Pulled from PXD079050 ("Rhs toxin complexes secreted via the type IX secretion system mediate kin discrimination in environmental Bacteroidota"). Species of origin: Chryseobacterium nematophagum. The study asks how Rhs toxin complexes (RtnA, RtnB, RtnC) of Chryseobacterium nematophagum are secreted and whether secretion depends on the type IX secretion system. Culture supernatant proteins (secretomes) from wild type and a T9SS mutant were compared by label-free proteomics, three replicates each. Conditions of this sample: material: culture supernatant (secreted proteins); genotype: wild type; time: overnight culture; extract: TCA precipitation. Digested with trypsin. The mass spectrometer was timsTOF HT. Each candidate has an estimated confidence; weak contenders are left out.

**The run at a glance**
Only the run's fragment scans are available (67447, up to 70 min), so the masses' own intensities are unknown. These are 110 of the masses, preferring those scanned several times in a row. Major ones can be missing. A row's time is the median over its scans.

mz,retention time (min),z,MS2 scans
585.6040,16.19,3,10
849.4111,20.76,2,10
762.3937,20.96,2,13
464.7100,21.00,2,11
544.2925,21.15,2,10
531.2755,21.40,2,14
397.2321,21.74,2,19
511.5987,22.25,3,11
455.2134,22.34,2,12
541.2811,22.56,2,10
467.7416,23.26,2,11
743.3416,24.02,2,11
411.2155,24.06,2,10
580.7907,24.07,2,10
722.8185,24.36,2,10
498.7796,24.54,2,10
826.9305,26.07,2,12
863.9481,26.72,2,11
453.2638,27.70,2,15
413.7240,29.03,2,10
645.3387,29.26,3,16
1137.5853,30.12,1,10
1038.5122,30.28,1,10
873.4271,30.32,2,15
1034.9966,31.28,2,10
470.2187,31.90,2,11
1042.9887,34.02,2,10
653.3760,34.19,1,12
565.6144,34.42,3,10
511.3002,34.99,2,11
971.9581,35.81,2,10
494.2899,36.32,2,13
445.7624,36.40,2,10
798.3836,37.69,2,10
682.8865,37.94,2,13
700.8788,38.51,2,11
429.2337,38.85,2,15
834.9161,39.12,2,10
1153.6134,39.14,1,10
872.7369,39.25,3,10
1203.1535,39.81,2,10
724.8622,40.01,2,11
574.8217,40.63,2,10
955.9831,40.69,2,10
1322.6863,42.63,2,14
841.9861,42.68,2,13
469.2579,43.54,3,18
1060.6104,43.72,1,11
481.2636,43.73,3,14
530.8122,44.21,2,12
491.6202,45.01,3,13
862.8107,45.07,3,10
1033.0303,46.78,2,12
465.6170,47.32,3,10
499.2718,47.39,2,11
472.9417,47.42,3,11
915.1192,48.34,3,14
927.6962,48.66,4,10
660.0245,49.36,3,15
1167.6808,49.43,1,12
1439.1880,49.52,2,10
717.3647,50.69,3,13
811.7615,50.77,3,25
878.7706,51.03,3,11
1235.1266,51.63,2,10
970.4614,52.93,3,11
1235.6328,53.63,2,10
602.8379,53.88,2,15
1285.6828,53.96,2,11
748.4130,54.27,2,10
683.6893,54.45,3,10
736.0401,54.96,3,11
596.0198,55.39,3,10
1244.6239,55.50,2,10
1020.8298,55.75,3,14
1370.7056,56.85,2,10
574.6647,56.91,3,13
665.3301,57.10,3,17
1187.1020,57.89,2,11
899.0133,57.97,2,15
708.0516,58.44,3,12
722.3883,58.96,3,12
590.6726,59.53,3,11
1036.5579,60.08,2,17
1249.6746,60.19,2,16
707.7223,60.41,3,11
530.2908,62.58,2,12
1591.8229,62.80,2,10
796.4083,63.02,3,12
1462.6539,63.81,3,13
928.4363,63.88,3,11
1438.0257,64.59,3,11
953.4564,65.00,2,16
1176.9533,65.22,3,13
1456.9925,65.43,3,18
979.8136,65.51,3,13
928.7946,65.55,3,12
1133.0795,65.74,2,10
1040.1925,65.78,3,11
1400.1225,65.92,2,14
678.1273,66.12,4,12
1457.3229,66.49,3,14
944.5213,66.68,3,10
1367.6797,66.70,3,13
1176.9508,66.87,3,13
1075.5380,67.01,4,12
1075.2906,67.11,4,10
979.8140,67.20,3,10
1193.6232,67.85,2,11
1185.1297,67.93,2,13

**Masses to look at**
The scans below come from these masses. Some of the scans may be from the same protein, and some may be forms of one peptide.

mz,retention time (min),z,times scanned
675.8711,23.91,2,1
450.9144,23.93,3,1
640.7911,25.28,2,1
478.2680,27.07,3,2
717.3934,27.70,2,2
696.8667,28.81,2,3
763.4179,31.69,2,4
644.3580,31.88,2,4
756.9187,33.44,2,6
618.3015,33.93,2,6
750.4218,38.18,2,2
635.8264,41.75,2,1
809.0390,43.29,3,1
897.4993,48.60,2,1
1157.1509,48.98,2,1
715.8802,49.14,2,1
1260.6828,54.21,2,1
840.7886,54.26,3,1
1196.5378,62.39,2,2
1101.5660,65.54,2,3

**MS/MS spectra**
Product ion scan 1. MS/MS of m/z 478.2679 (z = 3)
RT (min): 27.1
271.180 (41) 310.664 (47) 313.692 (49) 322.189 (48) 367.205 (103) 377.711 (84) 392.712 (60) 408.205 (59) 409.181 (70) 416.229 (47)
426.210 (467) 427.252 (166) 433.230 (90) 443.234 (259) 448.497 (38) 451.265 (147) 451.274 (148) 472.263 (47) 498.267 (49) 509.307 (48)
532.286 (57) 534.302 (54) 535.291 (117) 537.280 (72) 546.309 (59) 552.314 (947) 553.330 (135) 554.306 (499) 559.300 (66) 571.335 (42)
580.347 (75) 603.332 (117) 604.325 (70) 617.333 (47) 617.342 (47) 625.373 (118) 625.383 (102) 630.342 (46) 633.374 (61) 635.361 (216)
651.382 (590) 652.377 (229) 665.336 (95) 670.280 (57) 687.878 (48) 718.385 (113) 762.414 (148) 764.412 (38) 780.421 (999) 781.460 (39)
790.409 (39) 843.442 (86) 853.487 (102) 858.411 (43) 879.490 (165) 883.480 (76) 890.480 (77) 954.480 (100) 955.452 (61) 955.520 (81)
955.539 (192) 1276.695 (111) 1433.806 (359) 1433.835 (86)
Peak identities:
- 451.265: y3 +YLR
- 552.314: y4 +T
- 651.382: y5 +V
- 780.421: y6 +Q[Deamidated]
- 879.490: y7 +V
- 1276.695: y11
- 426.210: b4
- 554.306: b5 +K
- 271.180: y2-NH3
- 534.302: y4-H2O
- 535.291: y4-NH3
- 633.374: y5-H2O
- 762.414: y6-H2O
- 630.342: y11-NH3++
- 408.205: b4-H2O
- 409.181: b4-NH3
- 537.280: b5-NH3
- 635.361: b6-H2O
- 764.412: b7-H2O
- 472.263: precursor-H2O+++
Call: RPGDKVQ[Deamidated]VTYLR
Est. probability: 99%
From: PDZ domain-containing protein (D1632_03765, A0A3M7LEG4)

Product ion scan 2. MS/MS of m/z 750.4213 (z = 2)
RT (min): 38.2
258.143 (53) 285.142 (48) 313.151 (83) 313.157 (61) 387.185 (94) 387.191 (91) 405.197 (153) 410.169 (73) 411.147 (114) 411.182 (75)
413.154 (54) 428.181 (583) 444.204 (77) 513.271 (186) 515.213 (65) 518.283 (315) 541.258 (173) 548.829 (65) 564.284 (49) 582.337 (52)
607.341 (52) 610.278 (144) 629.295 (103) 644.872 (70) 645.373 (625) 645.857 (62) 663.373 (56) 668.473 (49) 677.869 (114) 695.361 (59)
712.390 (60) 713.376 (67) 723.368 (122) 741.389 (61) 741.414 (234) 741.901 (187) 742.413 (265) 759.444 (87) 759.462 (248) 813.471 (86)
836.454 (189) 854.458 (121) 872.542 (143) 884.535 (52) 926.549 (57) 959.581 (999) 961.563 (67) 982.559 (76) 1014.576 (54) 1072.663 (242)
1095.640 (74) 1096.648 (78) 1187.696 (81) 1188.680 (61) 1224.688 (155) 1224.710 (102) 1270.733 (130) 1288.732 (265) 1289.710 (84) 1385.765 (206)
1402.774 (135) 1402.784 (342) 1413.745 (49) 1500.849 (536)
Peak identities:
- 405.197: y3 +EEK
- 518.283: y4 +I
- 759.462: y6 +LK
- 872.542: y7 +L
- 959.581: y8 +S
- 1072.663: y9 +I
- 1187.696: y10 +D
- 1288.732: y11 +T
- 644.872: y11++
- 1402.774: y12 +N
- 313.151: b3 +PNT
- 428.181: b4 +D
- 541.258: b5 +I
- 741.389: b7 +SL
- 854.458: b8 +L
- 982.559: b9 +K
- 1095.640: b10 +I
- 1224.688: b11 +E
- 258.143: y2-H2O
- 387.185: y3-H2O
- 1270.733: y11-H2O
- 1385.765: y12-NH3
- 410.169: b4-H2O
- 411.147: b4-NH3
- 610.278: b6-H2O
- 723.368: b7-H2O
- 836.454: b8-H2O
- 513.271: a5
- 741.414: precursor-H2O++
- 741.901: precursor-NH3++
- 1096.648: b10 isotope
Call: PNTDISLLKIEEK
Est. probability: 99%
From: PDZ domain-containing protein (D1632_03765, A0A3M7LEG4)

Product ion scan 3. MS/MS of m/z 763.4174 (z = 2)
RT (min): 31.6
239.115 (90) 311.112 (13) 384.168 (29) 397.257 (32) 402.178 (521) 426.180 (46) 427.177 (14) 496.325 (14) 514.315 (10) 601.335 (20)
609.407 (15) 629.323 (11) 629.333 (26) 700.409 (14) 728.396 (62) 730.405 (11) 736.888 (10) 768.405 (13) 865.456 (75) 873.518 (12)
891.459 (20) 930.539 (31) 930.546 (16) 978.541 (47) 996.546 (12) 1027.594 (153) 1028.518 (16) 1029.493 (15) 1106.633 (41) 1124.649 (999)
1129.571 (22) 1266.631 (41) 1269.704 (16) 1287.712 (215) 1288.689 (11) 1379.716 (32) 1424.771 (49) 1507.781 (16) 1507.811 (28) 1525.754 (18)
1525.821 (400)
Peak identities:
- 397.257: y3 +HLK
- 496.325: y4 +V
- 609.407: y5 +L
- 873.518: y7 +TY
- 930.539: y8 +G
- 1027.594: y9 +P
- 1124.649: y10 +P
- 1287.712: y11 +Y
- 1424.771: y12 +H
- 239.115: b2 +TH
- 402.178: b3 +Y
- 1129.571: b10
- 1266.631: b11 +H
- 1379.716: b12 +L
- 1106.633: y10-H2O
- 1269.704: y11-H2O
- 384.168: b3-H2O
- 1525.821: precursor
- 629.333: int. PPGTYL
Call: THYPPGTYLVHLK
Est. probability: 99%
From: T9SS C-terminal target domain-containing protein (D1632_01235, A0A3M7LGC4)

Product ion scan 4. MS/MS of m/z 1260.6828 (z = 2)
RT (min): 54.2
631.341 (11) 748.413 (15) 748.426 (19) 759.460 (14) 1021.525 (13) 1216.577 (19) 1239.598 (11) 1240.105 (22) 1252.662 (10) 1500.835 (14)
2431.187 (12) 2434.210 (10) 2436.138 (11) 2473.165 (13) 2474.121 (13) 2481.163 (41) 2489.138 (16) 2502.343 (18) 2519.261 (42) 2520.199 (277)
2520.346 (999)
Peak identities:
- 759.460: y6
- 748.426: b7
- 1021.525: b10 +GTD
- 631.341: b6-H2O
- 2520.346: precursor
Call: SYIATLVGTDPNTDISLLKIEEK
Est. probability: 60%
From: PDZ domain-containing protein (D1632_03765, A0A3M7LEG4), if the peptide is right

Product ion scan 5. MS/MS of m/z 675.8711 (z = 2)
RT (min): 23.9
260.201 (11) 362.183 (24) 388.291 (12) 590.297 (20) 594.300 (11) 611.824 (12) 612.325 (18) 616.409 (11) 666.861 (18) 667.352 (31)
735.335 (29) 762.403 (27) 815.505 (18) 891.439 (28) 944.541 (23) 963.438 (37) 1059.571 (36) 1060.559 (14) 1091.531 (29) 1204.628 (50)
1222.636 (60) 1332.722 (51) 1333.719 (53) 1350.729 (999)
Peak identities:
- 260.201: y2 +LK
- 388.291: y3 +K
- 616.409: y5 +LD
- 815.505: y7 +AQ
- 944.541: y8 +E
- 1059.571: y9 +D
- 1222.636: y10 +Y
- 611.824: y10++
- 735.335: b6
- 963.438: b8 +LD
- 1091.531: b9 +K
- 1204.628: b10 +L
- 594.300: b10-NH3++
- 666.861: precursor-H2O++
- 667.352: precursor-NH3++
- 1350.729: precursor
Call: KYDEAQLDKLK
Est. probability: 99%
From: Uncharacterized protein (D1631_16090, A0A3M7TLR5)

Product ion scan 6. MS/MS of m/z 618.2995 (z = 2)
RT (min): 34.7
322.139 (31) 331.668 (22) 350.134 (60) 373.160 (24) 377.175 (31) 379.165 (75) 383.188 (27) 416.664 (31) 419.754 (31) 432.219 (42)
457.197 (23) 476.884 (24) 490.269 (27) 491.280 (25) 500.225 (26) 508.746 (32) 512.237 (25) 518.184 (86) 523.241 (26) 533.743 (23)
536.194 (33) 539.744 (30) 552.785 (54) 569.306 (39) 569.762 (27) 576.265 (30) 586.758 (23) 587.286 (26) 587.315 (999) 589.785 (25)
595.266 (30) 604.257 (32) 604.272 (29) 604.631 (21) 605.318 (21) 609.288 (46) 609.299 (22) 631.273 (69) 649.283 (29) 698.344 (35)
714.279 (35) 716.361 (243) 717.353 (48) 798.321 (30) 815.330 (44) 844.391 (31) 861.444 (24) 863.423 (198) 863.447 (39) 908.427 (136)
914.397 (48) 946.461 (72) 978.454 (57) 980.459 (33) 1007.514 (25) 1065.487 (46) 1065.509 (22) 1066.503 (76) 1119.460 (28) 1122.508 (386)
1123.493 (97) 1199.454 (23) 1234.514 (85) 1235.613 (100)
Peak identities:
- 377.175: y3 +SDR
- 490.269: y4 +L
- 587.315: y5 +P
- 716.361: y6 +E
- 863.423: y7 +F
- 432.219: y7++
- 978.454: y8 +D
- 1065.487: y9 +S
- 1122.508: y10 +G
- 649.283: b6
- 946.461: b9 +PLS
- 569.306: y5-H2O
- 698.344: y6-H2O
- 631.273: b6-H2O
- 609.288: precursor-H2O++
- 350.134: int. SDF
Call: IGSDFEPLSDR
Est. probability: 99%
From: PDZ domain-containing protein (D1632_03765, A0A3M7LEG4)

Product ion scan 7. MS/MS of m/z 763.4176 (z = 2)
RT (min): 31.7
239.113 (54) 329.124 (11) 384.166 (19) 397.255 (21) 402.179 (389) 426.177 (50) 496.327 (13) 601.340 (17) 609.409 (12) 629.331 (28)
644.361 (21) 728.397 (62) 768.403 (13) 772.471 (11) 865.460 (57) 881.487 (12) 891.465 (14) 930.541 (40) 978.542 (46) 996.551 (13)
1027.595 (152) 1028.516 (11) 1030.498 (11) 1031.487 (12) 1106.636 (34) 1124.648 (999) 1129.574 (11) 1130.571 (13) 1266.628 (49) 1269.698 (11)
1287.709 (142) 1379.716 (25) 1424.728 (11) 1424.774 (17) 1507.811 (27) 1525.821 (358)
Same precursor as scan 3 and at about the same time. Recurring here: that scan's y3, y4, y5, y8, y9, y10, y11 and y12.
Peak identities:
- 397.255: y3 +HLK
- 496.327: y4 +V
- 609.409: y5 +L
- 772.471: y6 +Y
- 930.541: y8 +GT
- 1027.595: y9 +P
- 1124.648: y10 +P
- 1287.709: y11 +Y
- 644.361: y11++
- 1424.774: y12 +H
- 239.113: b2 +TH
- 402.179: b3 +Y
- 1030.498: b9
- 1129.574: b10 +V
- 1266.628: b11 +H
- 1379.716: b12 +L
- 1106.636: y10-H2O
- 1269.698: y11-H2O
- 384.166: b3-H2O
- 1525.821: precursor
- 629.331: int. PPGTYL
- 1130.571: b10 isotope
Call: THYPPGTYLVHLK
Est. probability: 99%
From: T9SS C-terminal target domain-containing protein (D1632_01235, A0A3M7LGC4)

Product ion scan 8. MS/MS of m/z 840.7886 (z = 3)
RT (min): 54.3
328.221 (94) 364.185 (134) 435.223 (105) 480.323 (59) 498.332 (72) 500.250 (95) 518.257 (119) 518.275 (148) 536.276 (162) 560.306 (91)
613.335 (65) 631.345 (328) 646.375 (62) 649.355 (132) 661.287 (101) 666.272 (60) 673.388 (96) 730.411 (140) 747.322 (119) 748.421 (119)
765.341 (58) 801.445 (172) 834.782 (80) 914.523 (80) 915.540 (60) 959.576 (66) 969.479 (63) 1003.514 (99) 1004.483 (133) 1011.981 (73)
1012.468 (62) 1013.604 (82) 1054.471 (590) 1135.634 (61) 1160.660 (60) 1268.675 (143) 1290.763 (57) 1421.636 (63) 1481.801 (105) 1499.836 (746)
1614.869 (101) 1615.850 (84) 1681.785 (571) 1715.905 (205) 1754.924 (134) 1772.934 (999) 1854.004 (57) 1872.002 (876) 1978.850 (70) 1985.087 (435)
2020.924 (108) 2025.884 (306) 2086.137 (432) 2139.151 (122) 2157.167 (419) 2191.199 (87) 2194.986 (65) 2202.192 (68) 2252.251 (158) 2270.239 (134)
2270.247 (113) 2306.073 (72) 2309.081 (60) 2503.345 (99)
Peak identities:
- 518.275: y4
- 646.375: y5 +K
- 959.576: y8 +SLL
- 1499.836: y13
- 1614.869: y14 +D
- 1715.905: y15 +T
- 1772.934: y16 +G
- 1872.002: y17 +V
- 1985.087: y18 +L
- 2086.137: y19 +T
- 2157.167: y20 +A
- 2270.247: y21 +I
- 1135.634: y21++
- 364.185: b3 +SYI
- 435.223: b4 +A
- 536.276: b5 +T
- 649.355: b6 +L
- 748.421: b7 +V
- 1481.801: y13-H2O
- 1754.924: y16-H2O
- 1854.004: y17-H2O
- 2139.151: y20-H2O
- 2252.251: y21-H2O
- 518.257: b5-H2O
- 631.345: b6-H2O
- 730.411: b7-H2O
- 1003.514: b10-H2O
- 834.782: precursor-H2O+++
Call: SYIATLVGTDPNTDISLLKIEEK
Est. probability: 99%
From: PDZ domain-containing protein (D1632_03765, A0A3M7LEG4)

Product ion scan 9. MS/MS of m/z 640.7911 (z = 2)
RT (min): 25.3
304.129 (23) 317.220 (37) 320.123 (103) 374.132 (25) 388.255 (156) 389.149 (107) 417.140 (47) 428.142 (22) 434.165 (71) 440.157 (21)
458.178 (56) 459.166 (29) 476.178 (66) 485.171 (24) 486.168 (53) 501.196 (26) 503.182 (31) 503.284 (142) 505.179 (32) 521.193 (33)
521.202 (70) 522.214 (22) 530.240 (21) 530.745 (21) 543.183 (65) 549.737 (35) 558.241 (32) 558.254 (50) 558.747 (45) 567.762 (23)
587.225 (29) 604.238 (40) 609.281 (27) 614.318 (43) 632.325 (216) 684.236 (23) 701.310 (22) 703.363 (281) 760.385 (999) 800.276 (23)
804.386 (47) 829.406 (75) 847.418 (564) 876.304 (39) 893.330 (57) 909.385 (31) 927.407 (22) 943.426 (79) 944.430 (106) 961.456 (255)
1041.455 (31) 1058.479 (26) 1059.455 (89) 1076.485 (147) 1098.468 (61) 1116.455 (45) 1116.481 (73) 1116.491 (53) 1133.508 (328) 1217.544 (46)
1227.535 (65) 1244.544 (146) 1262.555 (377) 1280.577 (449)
Peak identities:
- 317.220: y3 +GLK
- 388.255: y4 +A
- 503.284: y5 +D
- 632.325: y6 +E
- 703.363: y7 +A
- 760.385: y8 +G
- 847.418: y9 +S
- 961.456: y10 +N
- 1076.485: y11 +D
- 1133.508: y12 +G
- 320.123: b3 +FGD
- 434.165: b4 +N
- 521.202: b5 +S
- 893.330: b9
- 614.318: y6-H2O
- 829.406: y9-H2O
- 944.430: y10-NH3
- 1058.479: y11-H2O
- 1059.455: y11-NH3
- 530.240: y11-NH3++
- 1116.481: y12-NH3
- 558.254: y12-H2O++
- 558.747: y12-NH3++
- 417.140: b4-NH3
- 876.304: b9-NH3
- 1116.455: b12-H2O
- 1280.577: precursor
- 374.132: int. GDNS
- 530.745: y11-NH3++ isotope
Call: FGDNSGAEDAGLK
Est. probability: 99%
From: PDZ domain-containing protein (D1632_03765, A0A3M7LEG4)

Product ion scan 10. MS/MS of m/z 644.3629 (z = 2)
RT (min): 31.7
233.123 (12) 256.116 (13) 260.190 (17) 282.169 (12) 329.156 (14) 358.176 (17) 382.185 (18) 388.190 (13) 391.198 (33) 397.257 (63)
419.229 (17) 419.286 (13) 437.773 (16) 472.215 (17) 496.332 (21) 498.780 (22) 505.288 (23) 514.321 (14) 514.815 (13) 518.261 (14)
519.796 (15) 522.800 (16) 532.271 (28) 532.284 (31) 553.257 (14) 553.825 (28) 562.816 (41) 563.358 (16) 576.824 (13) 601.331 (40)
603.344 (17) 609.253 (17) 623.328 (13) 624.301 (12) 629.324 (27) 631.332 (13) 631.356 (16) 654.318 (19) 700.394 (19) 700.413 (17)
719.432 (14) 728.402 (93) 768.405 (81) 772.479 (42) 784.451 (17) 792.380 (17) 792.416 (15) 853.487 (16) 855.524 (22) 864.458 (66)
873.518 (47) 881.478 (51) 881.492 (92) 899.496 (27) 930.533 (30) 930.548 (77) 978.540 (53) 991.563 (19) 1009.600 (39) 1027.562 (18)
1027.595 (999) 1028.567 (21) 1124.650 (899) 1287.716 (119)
Against scan 3, the neutral mass is about 238.11 Da lighter. Shared peaks include scan 3's y3, y4, y7, y8, y9 and y10.
Peak identities:
- 397.257: y3 +HLK
- 496.332: y4 +V
- 772.479: y6 +YL
- 873.518: y7 +T
- 930.548: y8 +G
- 1027.595: y9 +P
- 1124.650: y10 +P
- 562.816: y10++
- 358.176: b3 +YPP
- 792.380: b7
- 855.524: y7-H2O
- 1009.600: y9-H2O
- 505.288: y9-H2O++
- 553.825: y10-H2O++
- 1287.716: precursor
Call: YPPGTYLVHLK
Est. probability: 99%
From: T9SS C-terminal target domain-containing protein (D1632_01235, A0A3M7LGC4)

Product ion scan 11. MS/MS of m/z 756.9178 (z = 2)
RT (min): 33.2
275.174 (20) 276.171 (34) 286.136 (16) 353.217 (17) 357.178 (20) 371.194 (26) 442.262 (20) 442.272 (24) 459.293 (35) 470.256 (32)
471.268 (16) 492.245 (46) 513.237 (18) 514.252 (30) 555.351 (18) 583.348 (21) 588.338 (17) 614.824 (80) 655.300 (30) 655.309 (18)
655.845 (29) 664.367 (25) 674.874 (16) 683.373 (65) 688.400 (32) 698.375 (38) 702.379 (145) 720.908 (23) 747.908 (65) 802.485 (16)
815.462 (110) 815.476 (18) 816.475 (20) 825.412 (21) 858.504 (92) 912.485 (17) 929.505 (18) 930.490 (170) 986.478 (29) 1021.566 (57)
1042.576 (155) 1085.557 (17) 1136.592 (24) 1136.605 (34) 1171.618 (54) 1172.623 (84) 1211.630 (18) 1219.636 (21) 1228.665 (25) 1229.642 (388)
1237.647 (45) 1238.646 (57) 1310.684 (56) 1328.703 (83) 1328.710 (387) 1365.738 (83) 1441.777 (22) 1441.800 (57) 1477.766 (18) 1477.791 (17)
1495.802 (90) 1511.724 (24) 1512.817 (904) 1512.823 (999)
Peak identities:
- 688.400: y7
- 858.504: y9 +GL
- 1021.566: y10 +Y
- 1136.592: y11 +D
- 1237.647: y12 +T
- 1365.738: y13 +K
- 683.373: y13++
- 276.171: b2 +FK
- 492.245: b4 +TD
- 655.309: b5 +Y
- 825.412: b7 +GL
- 1219.636: y12-H2O
- 747.908: precursor-H2O++
- 1238.646: y12 isotope
Call: FKTDYGLNSGVIAK
Est. probability: 90%
From: PDZ domain-containing protein (D1632_03765, A0A3M7LEG4)
Likely also present: ALVGELNINESKPK [z=2] - y4 459.293, b6 583.348, y5 588.338, y6 702.379, y7 815.462, y8 929.505

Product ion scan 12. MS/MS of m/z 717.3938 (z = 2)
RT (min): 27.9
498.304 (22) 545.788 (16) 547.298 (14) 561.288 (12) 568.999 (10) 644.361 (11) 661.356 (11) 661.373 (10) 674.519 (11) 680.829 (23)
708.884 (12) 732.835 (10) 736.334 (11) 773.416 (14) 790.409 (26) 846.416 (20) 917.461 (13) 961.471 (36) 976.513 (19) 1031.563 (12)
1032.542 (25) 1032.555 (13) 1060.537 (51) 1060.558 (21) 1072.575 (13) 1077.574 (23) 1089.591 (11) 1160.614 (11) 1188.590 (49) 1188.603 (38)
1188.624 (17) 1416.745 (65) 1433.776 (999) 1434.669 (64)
Peak identities:
- 773.416: y7
- 498.304: b4
- 661.373: b5 +Y
- 790.409: b6 +Q[Deamidated]
- 961.471: b8 +GN
- 1060.537: b9 +V
- 1188.603: b10 +Q
- 1032.542: a9
- 1160.614: a10
- 708.884: precursor-NH3++
- 1433.776: precursor
Call: ILDRYQ[Deamidated]GNVQVK
Est. probability: 90%
From: PDZ domain-containing protein (D1632_03765, A0A3M7LEG4)

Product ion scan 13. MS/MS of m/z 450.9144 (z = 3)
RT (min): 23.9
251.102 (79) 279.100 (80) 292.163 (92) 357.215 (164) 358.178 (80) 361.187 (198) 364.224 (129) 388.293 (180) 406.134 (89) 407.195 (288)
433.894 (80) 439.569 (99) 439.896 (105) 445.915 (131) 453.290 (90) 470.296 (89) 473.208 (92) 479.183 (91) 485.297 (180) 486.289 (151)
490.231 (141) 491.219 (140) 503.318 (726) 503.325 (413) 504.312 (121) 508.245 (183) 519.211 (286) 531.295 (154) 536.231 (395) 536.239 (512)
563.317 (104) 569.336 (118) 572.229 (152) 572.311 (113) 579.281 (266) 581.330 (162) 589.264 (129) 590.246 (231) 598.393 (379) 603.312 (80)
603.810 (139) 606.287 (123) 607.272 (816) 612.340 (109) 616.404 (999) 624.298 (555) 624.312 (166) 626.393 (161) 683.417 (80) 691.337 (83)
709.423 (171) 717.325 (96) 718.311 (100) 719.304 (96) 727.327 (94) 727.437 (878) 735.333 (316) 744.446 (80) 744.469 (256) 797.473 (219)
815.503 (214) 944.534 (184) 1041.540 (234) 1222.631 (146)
The same neutral mass as scan 5, at another charge and at about the same time. The peaks in common include scan 5's b6, y3, y5, y7, y8 and y10.
Peak identities:
- 388.293: y3 +KLK
- 503.318: y4 +D
- 616.404: y5 +L
- 744.469: y6 +Q
- 815.503: y7 +A
- 944.534: y8 +E
- 1222.631: y10 +YD
- 292.163: b2 +KY
- 407.195: b3 +D
- 536.239: b4 +E
- 607.272: b5 +A
- 735.333: b6 +Q
- 486.289: y4-NH3
- 598.393: y5-H2O
- 727.437: y6-NH3
- 364.224: y6-NH3++
- 797.473: y7-H2O
- 1041.540: y9-H2O
- 603.312: y10-NH3++
- 519.211: b4-NH3
- 589.264: b5-H2O
- 590.246: b5-NH3
- 717.325: b6-H2O
- 718.311: b6-NH3
- 508.245: a4
- 579.281: a5
- 251.102: int. YD-CO
- 279.100: int. YD
- 357.215: int. LDK
- 470.296: int. LDKL
Call: KYDEAQLDKLK
Est. probability: 99%
From: Uncharacterized protein (D1631_16090, A0A3M7TLR5)

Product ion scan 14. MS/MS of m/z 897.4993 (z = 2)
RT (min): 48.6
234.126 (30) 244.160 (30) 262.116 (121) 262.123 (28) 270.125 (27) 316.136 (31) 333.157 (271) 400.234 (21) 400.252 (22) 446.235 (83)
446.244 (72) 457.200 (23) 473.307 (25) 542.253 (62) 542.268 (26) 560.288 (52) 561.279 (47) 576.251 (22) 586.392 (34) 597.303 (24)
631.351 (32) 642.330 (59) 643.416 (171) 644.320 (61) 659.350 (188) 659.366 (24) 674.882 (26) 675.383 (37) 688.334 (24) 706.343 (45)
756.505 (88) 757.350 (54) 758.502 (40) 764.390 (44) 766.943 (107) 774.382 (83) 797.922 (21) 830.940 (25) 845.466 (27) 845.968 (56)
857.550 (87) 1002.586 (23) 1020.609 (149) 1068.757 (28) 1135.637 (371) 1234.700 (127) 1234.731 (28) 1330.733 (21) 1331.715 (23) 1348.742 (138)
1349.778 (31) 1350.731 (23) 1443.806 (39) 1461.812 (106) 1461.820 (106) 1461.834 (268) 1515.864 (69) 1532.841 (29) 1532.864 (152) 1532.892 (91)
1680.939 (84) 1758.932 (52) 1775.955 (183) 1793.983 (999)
Peak identities:
- 473.307: y4
- 586.392: y5 +L
- 643.416: y6 +G
- 756.505: y7 +L
- 857.550: y8 +T
- 1020.609: y9 +Y
- 1135.637: y10 +D
- 1234.700: y11 +V
- 1348.742: y12 +N
- 674.882: y12++
- 1461.834: y13 +L
- 1532.864: y14 +A
- 766.943: y14++
- 262.116: b2 +NF
- 333.157: b3 +A
- 446.244: b4 +L
- 560.288: b5 +N
- 659.350: b6 +V
- 774.382: b7 +D
- 1002.586: y9-H2O
- 1330.733: y12-H2O
- 1331.715: y12-NH3
- 1443.806: y13-H2O
- 1515.864: y14-NH3
- 542.268: b5-H2O
- 642.330: b6-NH3
- 757.350: b7-NH3
- 1532.841: b14-H2O
- 234.126: a2
- 1793.983: precursor
- 675.383: y12++ isotope
Call: NFALNVDYTLGLTKPK
Est. probability: 99%
From: Hemin receptor (D1632_13560, A0A3M7LAW2)

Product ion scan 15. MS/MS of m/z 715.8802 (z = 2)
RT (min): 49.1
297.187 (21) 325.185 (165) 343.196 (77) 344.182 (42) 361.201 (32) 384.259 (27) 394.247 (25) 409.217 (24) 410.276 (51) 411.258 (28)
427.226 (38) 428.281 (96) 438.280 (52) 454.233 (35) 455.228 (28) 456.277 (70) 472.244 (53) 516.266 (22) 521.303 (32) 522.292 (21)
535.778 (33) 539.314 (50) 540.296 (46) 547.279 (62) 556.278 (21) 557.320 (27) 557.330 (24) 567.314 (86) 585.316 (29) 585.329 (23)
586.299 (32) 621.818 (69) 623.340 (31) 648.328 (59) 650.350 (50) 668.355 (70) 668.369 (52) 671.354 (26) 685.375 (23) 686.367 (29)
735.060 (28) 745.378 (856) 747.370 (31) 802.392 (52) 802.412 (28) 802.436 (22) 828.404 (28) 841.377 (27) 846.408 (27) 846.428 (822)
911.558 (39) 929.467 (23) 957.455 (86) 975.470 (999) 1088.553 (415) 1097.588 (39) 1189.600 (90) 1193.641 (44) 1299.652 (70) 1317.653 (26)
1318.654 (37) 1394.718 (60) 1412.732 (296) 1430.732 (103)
Peak identities:
- 361.201: y2 +WR
- 547.279: y3 +W
- 648.328: y4 +T
- 745.378: y5 +P
- 846.428: y6 +T
- 975.470: y7 +E
- 1088.553: y8 +L
- 1189.600: y9 +T
- 1317.653: y11 +GA
- 343.196: b4
- 456.277: b5 +L
- 585.329: b6 +E
- 686.367: b7 +T
- 828.404: y6-H2O
- 957.455: y7-H2O
- 535.778: y8-H2O++
- 586.299: y9-H2O++
- 621.818: y10-H2O++
- 1299.652: y11-H2O
- 325.185: b4-H2O
- 438.280: b5-H2O
- 567.314: b6-H2O
- 668.355: b7-H2O
- 557.330: a6
- 344.182: int. TLE
- 1318.654: y11 isotope
Call: LGATLETPTWWR
Est. probability: 99%
From: Hemin receptor (D1632_13560, A0A3M7LAW2)

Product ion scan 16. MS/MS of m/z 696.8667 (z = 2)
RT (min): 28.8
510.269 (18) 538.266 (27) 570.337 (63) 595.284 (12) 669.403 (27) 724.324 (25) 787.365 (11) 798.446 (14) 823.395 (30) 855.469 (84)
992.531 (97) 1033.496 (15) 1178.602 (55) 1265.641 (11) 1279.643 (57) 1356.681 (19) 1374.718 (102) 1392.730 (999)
Peak identities:
- 538.266: y4
- 595.284: y5 +G
- 798.446: b7
- 855.469: b8 +G
- 1392.730: precursor
Call: NLSEVRVGAEYR
Est. probability: 60%
From: Hemin receptor (D1632_13560, A0A3M7LAW2), if the peptide is right

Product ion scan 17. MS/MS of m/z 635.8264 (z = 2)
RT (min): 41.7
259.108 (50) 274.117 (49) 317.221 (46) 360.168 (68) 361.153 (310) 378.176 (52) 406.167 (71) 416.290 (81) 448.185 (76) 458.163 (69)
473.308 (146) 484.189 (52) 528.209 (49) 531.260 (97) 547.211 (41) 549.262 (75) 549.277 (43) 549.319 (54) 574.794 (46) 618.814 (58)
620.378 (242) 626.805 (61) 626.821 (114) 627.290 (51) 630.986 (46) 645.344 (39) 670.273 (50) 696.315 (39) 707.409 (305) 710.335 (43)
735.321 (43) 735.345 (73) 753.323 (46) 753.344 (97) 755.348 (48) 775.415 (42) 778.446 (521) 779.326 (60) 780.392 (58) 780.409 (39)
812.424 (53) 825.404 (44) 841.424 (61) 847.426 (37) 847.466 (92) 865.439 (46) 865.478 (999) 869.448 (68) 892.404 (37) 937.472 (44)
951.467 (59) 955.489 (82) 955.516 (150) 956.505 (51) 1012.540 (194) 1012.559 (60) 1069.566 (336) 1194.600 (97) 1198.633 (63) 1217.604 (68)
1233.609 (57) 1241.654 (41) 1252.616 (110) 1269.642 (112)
Peak identities:
- 317.221: y3 +IGK
- 416.290: y4 +V
- 473.308: y5 +G
- 620.378: y6 +F
- 707.409: y7 +S
- 778.446: y8 +A
- 865.478: y9 +S
- 1012.540: y10 +F
- 1069.566: y11 +G
- 259.108: b3 +SNG
- 406.167: b4 +F
- 847.466: y9-H2O
- 547.211: b6-NH3
- 378.176: a4
- 626.821: precursor-H2O++
Call: SNGFSASFGVIGK
Est. probability: 99%
From: Hemin receptor (D1632_13560, A0A3M7LAW2)

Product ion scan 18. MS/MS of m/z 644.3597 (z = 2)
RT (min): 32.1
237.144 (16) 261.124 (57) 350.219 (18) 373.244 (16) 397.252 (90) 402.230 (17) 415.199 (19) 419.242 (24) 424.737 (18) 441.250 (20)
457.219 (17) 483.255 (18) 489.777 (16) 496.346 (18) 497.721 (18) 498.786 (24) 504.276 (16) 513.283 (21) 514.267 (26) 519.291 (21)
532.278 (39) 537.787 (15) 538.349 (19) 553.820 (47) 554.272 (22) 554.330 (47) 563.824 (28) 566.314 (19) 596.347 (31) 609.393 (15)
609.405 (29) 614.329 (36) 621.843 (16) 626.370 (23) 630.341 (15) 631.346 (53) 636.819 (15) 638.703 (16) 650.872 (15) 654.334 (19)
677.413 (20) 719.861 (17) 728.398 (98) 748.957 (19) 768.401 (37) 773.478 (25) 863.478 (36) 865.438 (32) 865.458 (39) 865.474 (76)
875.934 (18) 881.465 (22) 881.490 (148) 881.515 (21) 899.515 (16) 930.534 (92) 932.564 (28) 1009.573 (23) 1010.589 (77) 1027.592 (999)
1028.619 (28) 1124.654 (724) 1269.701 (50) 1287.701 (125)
The same precursor as scan 10 and at about the same time. The peaks in common include that scan's y3, y8, y9 and y10.
Peak identities:
- 397.252: y3 +HLK
- 609.405: y5 +LV
- 930.534: y8 +GTY
- 1027.592: y9 +P
- 1124.654: y10 +P
- 261.124: b2 +YP
- 415.199: b4 +PG
- 1009.573: y9-H2O
- 553.820: y10-H2O++
- 1287.701: precursor
- 350.219: int. LVH
- 513.283: int. YLVH
- 532.278: int. PGTYL
- 631.346: int. PGTYLV
Call: YPPGTYLVHLK
Est. probability: 99%
From: T9SS C-terminal target domain-containing protein (D1632_01235, A0A3M7LGC4)

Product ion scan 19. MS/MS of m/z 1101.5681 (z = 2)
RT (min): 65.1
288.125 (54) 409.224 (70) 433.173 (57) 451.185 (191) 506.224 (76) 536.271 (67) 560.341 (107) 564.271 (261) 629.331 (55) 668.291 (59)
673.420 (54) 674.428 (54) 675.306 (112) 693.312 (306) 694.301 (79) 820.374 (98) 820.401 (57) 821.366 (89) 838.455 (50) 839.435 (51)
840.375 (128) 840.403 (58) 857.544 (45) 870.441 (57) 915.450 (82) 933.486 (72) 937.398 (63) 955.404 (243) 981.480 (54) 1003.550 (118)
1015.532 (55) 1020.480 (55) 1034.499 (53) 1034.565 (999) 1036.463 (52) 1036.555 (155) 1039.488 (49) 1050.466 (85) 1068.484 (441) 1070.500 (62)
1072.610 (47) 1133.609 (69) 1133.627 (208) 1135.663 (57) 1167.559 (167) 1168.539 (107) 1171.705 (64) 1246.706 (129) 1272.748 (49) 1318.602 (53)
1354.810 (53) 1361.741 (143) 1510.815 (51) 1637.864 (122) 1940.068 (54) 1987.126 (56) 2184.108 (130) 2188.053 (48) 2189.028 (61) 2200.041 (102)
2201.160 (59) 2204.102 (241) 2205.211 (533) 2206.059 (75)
Peak identities: none made
Call: not identified
Part of the spectrum fits: DATYIEFDLVPVTNTISFR [z=2] - b4 451.185, b6 693.312, b7 840.375, b8 955.404, y9 1034.565, b9 1068.484, y10 1133.627, b10 1167.559, y12 1361.741, y14 1637.864

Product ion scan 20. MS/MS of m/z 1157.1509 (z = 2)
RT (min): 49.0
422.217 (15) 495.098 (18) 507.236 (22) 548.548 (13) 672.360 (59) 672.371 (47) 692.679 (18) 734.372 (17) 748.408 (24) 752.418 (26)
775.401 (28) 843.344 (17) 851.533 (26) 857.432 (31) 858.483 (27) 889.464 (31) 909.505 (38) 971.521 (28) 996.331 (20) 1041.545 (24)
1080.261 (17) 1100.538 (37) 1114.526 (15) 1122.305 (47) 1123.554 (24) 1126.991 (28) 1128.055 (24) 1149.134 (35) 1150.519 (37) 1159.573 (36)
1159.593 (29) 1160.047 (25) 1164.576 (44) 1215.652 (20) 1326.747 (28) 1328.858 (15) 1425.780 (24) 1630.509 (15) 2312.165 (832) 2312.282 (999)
Peak identities:
- 672.371: y6
- 971.521: y9 +NGK
- 1326.747: y12 +IEI
- 1425.780: y13 +V
- 775.401: b7
Call: IGIVDNYIVIEINGKPVNSQK
Est. probability: 90%
From: PDZ domain-containing protein (D1632_03765, A0A3M7LEG4)

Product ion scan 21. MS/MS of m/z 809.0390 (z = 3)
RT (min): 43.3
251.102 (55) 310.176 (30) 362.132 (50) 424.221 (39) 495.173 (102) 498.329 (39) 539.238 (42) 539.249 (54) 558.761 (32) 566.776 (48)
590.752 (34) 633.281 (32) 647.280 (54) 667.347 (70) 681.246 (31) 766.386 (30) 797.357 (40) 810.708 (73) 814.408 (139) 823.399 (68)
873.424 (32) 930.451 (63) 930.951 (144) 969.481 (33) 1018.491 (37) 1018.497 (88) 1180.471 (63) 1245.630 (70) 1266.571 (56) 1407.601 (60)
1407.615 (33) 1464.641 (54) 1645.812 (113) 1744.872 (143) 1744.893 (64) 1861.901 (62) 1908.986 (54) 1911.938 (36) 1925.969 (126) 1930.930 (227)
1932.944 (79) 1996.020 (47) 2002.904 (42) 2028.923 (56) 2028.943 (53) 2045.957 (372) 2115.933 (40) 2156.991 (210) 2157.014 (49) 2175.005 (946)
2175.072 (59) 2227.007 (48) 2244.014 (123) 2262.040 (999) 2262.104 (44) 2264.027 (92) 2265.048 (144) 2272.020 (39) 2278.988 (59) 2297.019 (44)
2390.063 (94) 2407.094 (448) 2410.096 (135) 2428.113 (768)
Peak identities:
- 310.176: y2 +YK
- 424.221: y3 +N
- 539.249: y4 +D
- 667.347: y5 +K
- 814.408: y6 +F
- 1018.497: y8 +GF
- 566.776: y9++ +N
- 1245.630: y10 +L
- 1645.812: y13 +DRE
- 823.399: y13++
- 1744.872: y14 +V
- 930.451: y15++ +D
- 1930.930: y16 +A
- 2045.957: y17 +D
- 2175.005: y18 +E
- 2262.040: y19 +S
- 251.102: b2 +YS
- 495.173: b4 +ED
- 681.246: b6 +AD
- 1180.471: b10
- 590.752: b10++
- 647.280: b11++ +L
- 1407.601: b12 +N
- 1464.641: b13 +G
- 2115.933: b18
- 2278.988: b19 +Y
- 2028.923: y17-NH3
- 2156.991: y18-H2O
- 2244.014: y19-H2O
- 362.132: b3-H2O
- 797.357: b14-H2O++
Call: YSEDADVDRELNGFFKDNYK
Est. probability: 99%
From: Hemin receptor (D1632_13560, A0A3M7LAW2)

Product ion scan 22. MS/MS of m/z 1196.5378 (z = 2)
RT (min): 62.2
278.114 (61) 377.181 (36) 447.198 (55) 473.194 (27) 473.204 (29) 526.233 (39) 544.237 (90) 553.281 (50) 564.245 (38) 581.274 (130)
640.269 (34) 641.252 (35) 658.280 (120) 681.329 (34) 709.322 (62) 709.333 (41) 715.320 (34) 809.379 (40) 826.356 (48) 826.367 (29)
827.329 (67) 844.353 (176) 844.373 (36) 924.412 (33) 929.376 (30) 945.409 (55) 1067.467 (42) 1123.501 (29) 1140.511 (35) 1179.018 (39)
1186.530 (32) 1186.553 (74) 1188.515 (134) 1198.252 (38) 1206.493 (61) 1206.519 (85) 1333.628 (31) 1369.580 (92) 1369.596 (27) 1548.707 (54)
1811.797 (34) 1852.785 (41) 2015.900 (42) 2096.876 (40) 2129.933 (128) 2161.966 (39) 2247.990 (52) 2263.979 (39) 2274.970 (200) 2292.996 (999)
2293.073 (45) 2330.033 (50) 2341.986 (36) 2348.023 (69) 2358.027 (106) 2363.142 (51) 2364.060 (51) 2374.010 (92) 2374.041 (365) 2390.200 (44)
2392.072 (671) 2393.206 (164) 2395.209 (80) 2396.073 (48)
Peak identities: none made
Call: none found

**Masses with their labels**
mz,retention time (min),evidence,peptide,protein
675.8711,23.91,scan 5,KYDEAQLDKLK,Uncharacterized protein (A0A3M7TLR5)
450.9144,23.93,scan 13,KYDEAQLDKLK,Uncharacterized protein (A0A3M7TLR5)
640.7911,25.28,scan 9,FGDNSGAEDAGLK,PDZ domain-containing protein (A0A3M7LEG4)
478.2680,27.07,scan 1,RPGDKVQ[Deamidated]VTYLR,PDZ domain-containing protein (A0A3M7LEG4)
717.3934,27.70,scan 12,ILDRYQ[Deamidated]GNVQVK,PDZ domain-containing protein (A0A3M7LEG4)
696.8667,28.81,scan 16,NLSEVRVGAEYR (uncertain),"Hemin receptor (A0A3M7LAW2), if the peptide is right"
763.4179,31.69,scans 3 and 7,THYPPGTYLVHLK,T9SS C-terminal target domain-containing protein (A0A3M7LGC4)
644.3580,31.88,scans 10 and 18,YPPGTYLVHLK,T9SS C-terminal target domain-containing protein (A0A3M7LGC4)
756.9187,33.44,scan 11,FKTDYGLNSGVIAK,PDZ domain-containing protein (A0A3M7LEG4)
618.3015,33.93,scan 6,IGSDFEPLSDR,PDZ domain-containing protein (A0A3M7LEG4)
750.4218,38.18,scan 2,PNTDISLLKIEEK,PDZ domain-containing protein (A0A3M7LEG4)
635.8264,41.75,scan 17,SNGFSASFGVIGK,Hemin receptor (A0A3M7LAW2)
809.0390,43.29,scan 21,YSEDADVDRELNGFFKDNYK,Hemin receptor (A0A3M7LAW2)
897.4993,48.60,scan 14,NFALNVDYTLGLTKPK,Hemin receptor (A0A3M7LAW2)
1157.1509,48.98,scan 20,IGIVDNYIVIEINGKPVNSQK,PDZ domain-containing protein (A0A3M7LEG4)
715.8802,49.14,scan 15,LGATLETPTWWR,Hemin receptor (A0A3M7LAW2)
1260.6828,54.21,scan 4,SYIATLVGTDPNTDISLLKIEEK (uncertain),"PDZ domain-containing protein (A0A3M7LEG4), if the peptide is right"
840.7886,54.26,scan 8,SYIATLVGTDPNTDISLLKIEEK,PDZ domain-containing protein (A0A3M7LEG4)
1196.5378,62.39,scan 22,unlabelled,-
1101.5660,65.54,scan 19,unlabelled,-

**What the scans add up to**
- Scans 1, 2, 6, 8, 9, 11, 12 and 20: 8 peptides of PDZ domain-containing protein (D1632_03765, A0A3M7LEG4). These scans cover residues 156-178, 340-352, 379-390, 422-446, 457-477 and 482-493 of its 509 residues. Scan 4 may belong here too.
- Scans 3, 7, 10 and 18: 2 peptides of T9SS C-terminal target domain-containing protein (D1632_01235, A0A3M7LGC4). These scans cover residues 921-933 of its 946 residues.
- Scans 14, 15, 17 and 21: 4 peptides of Hemin receptor (D1632_13560, A0A3M7LAW2). These scans cover residues 228-240, 247-258 and 302-337 of its 476 residues. Scan 16 may belong here too.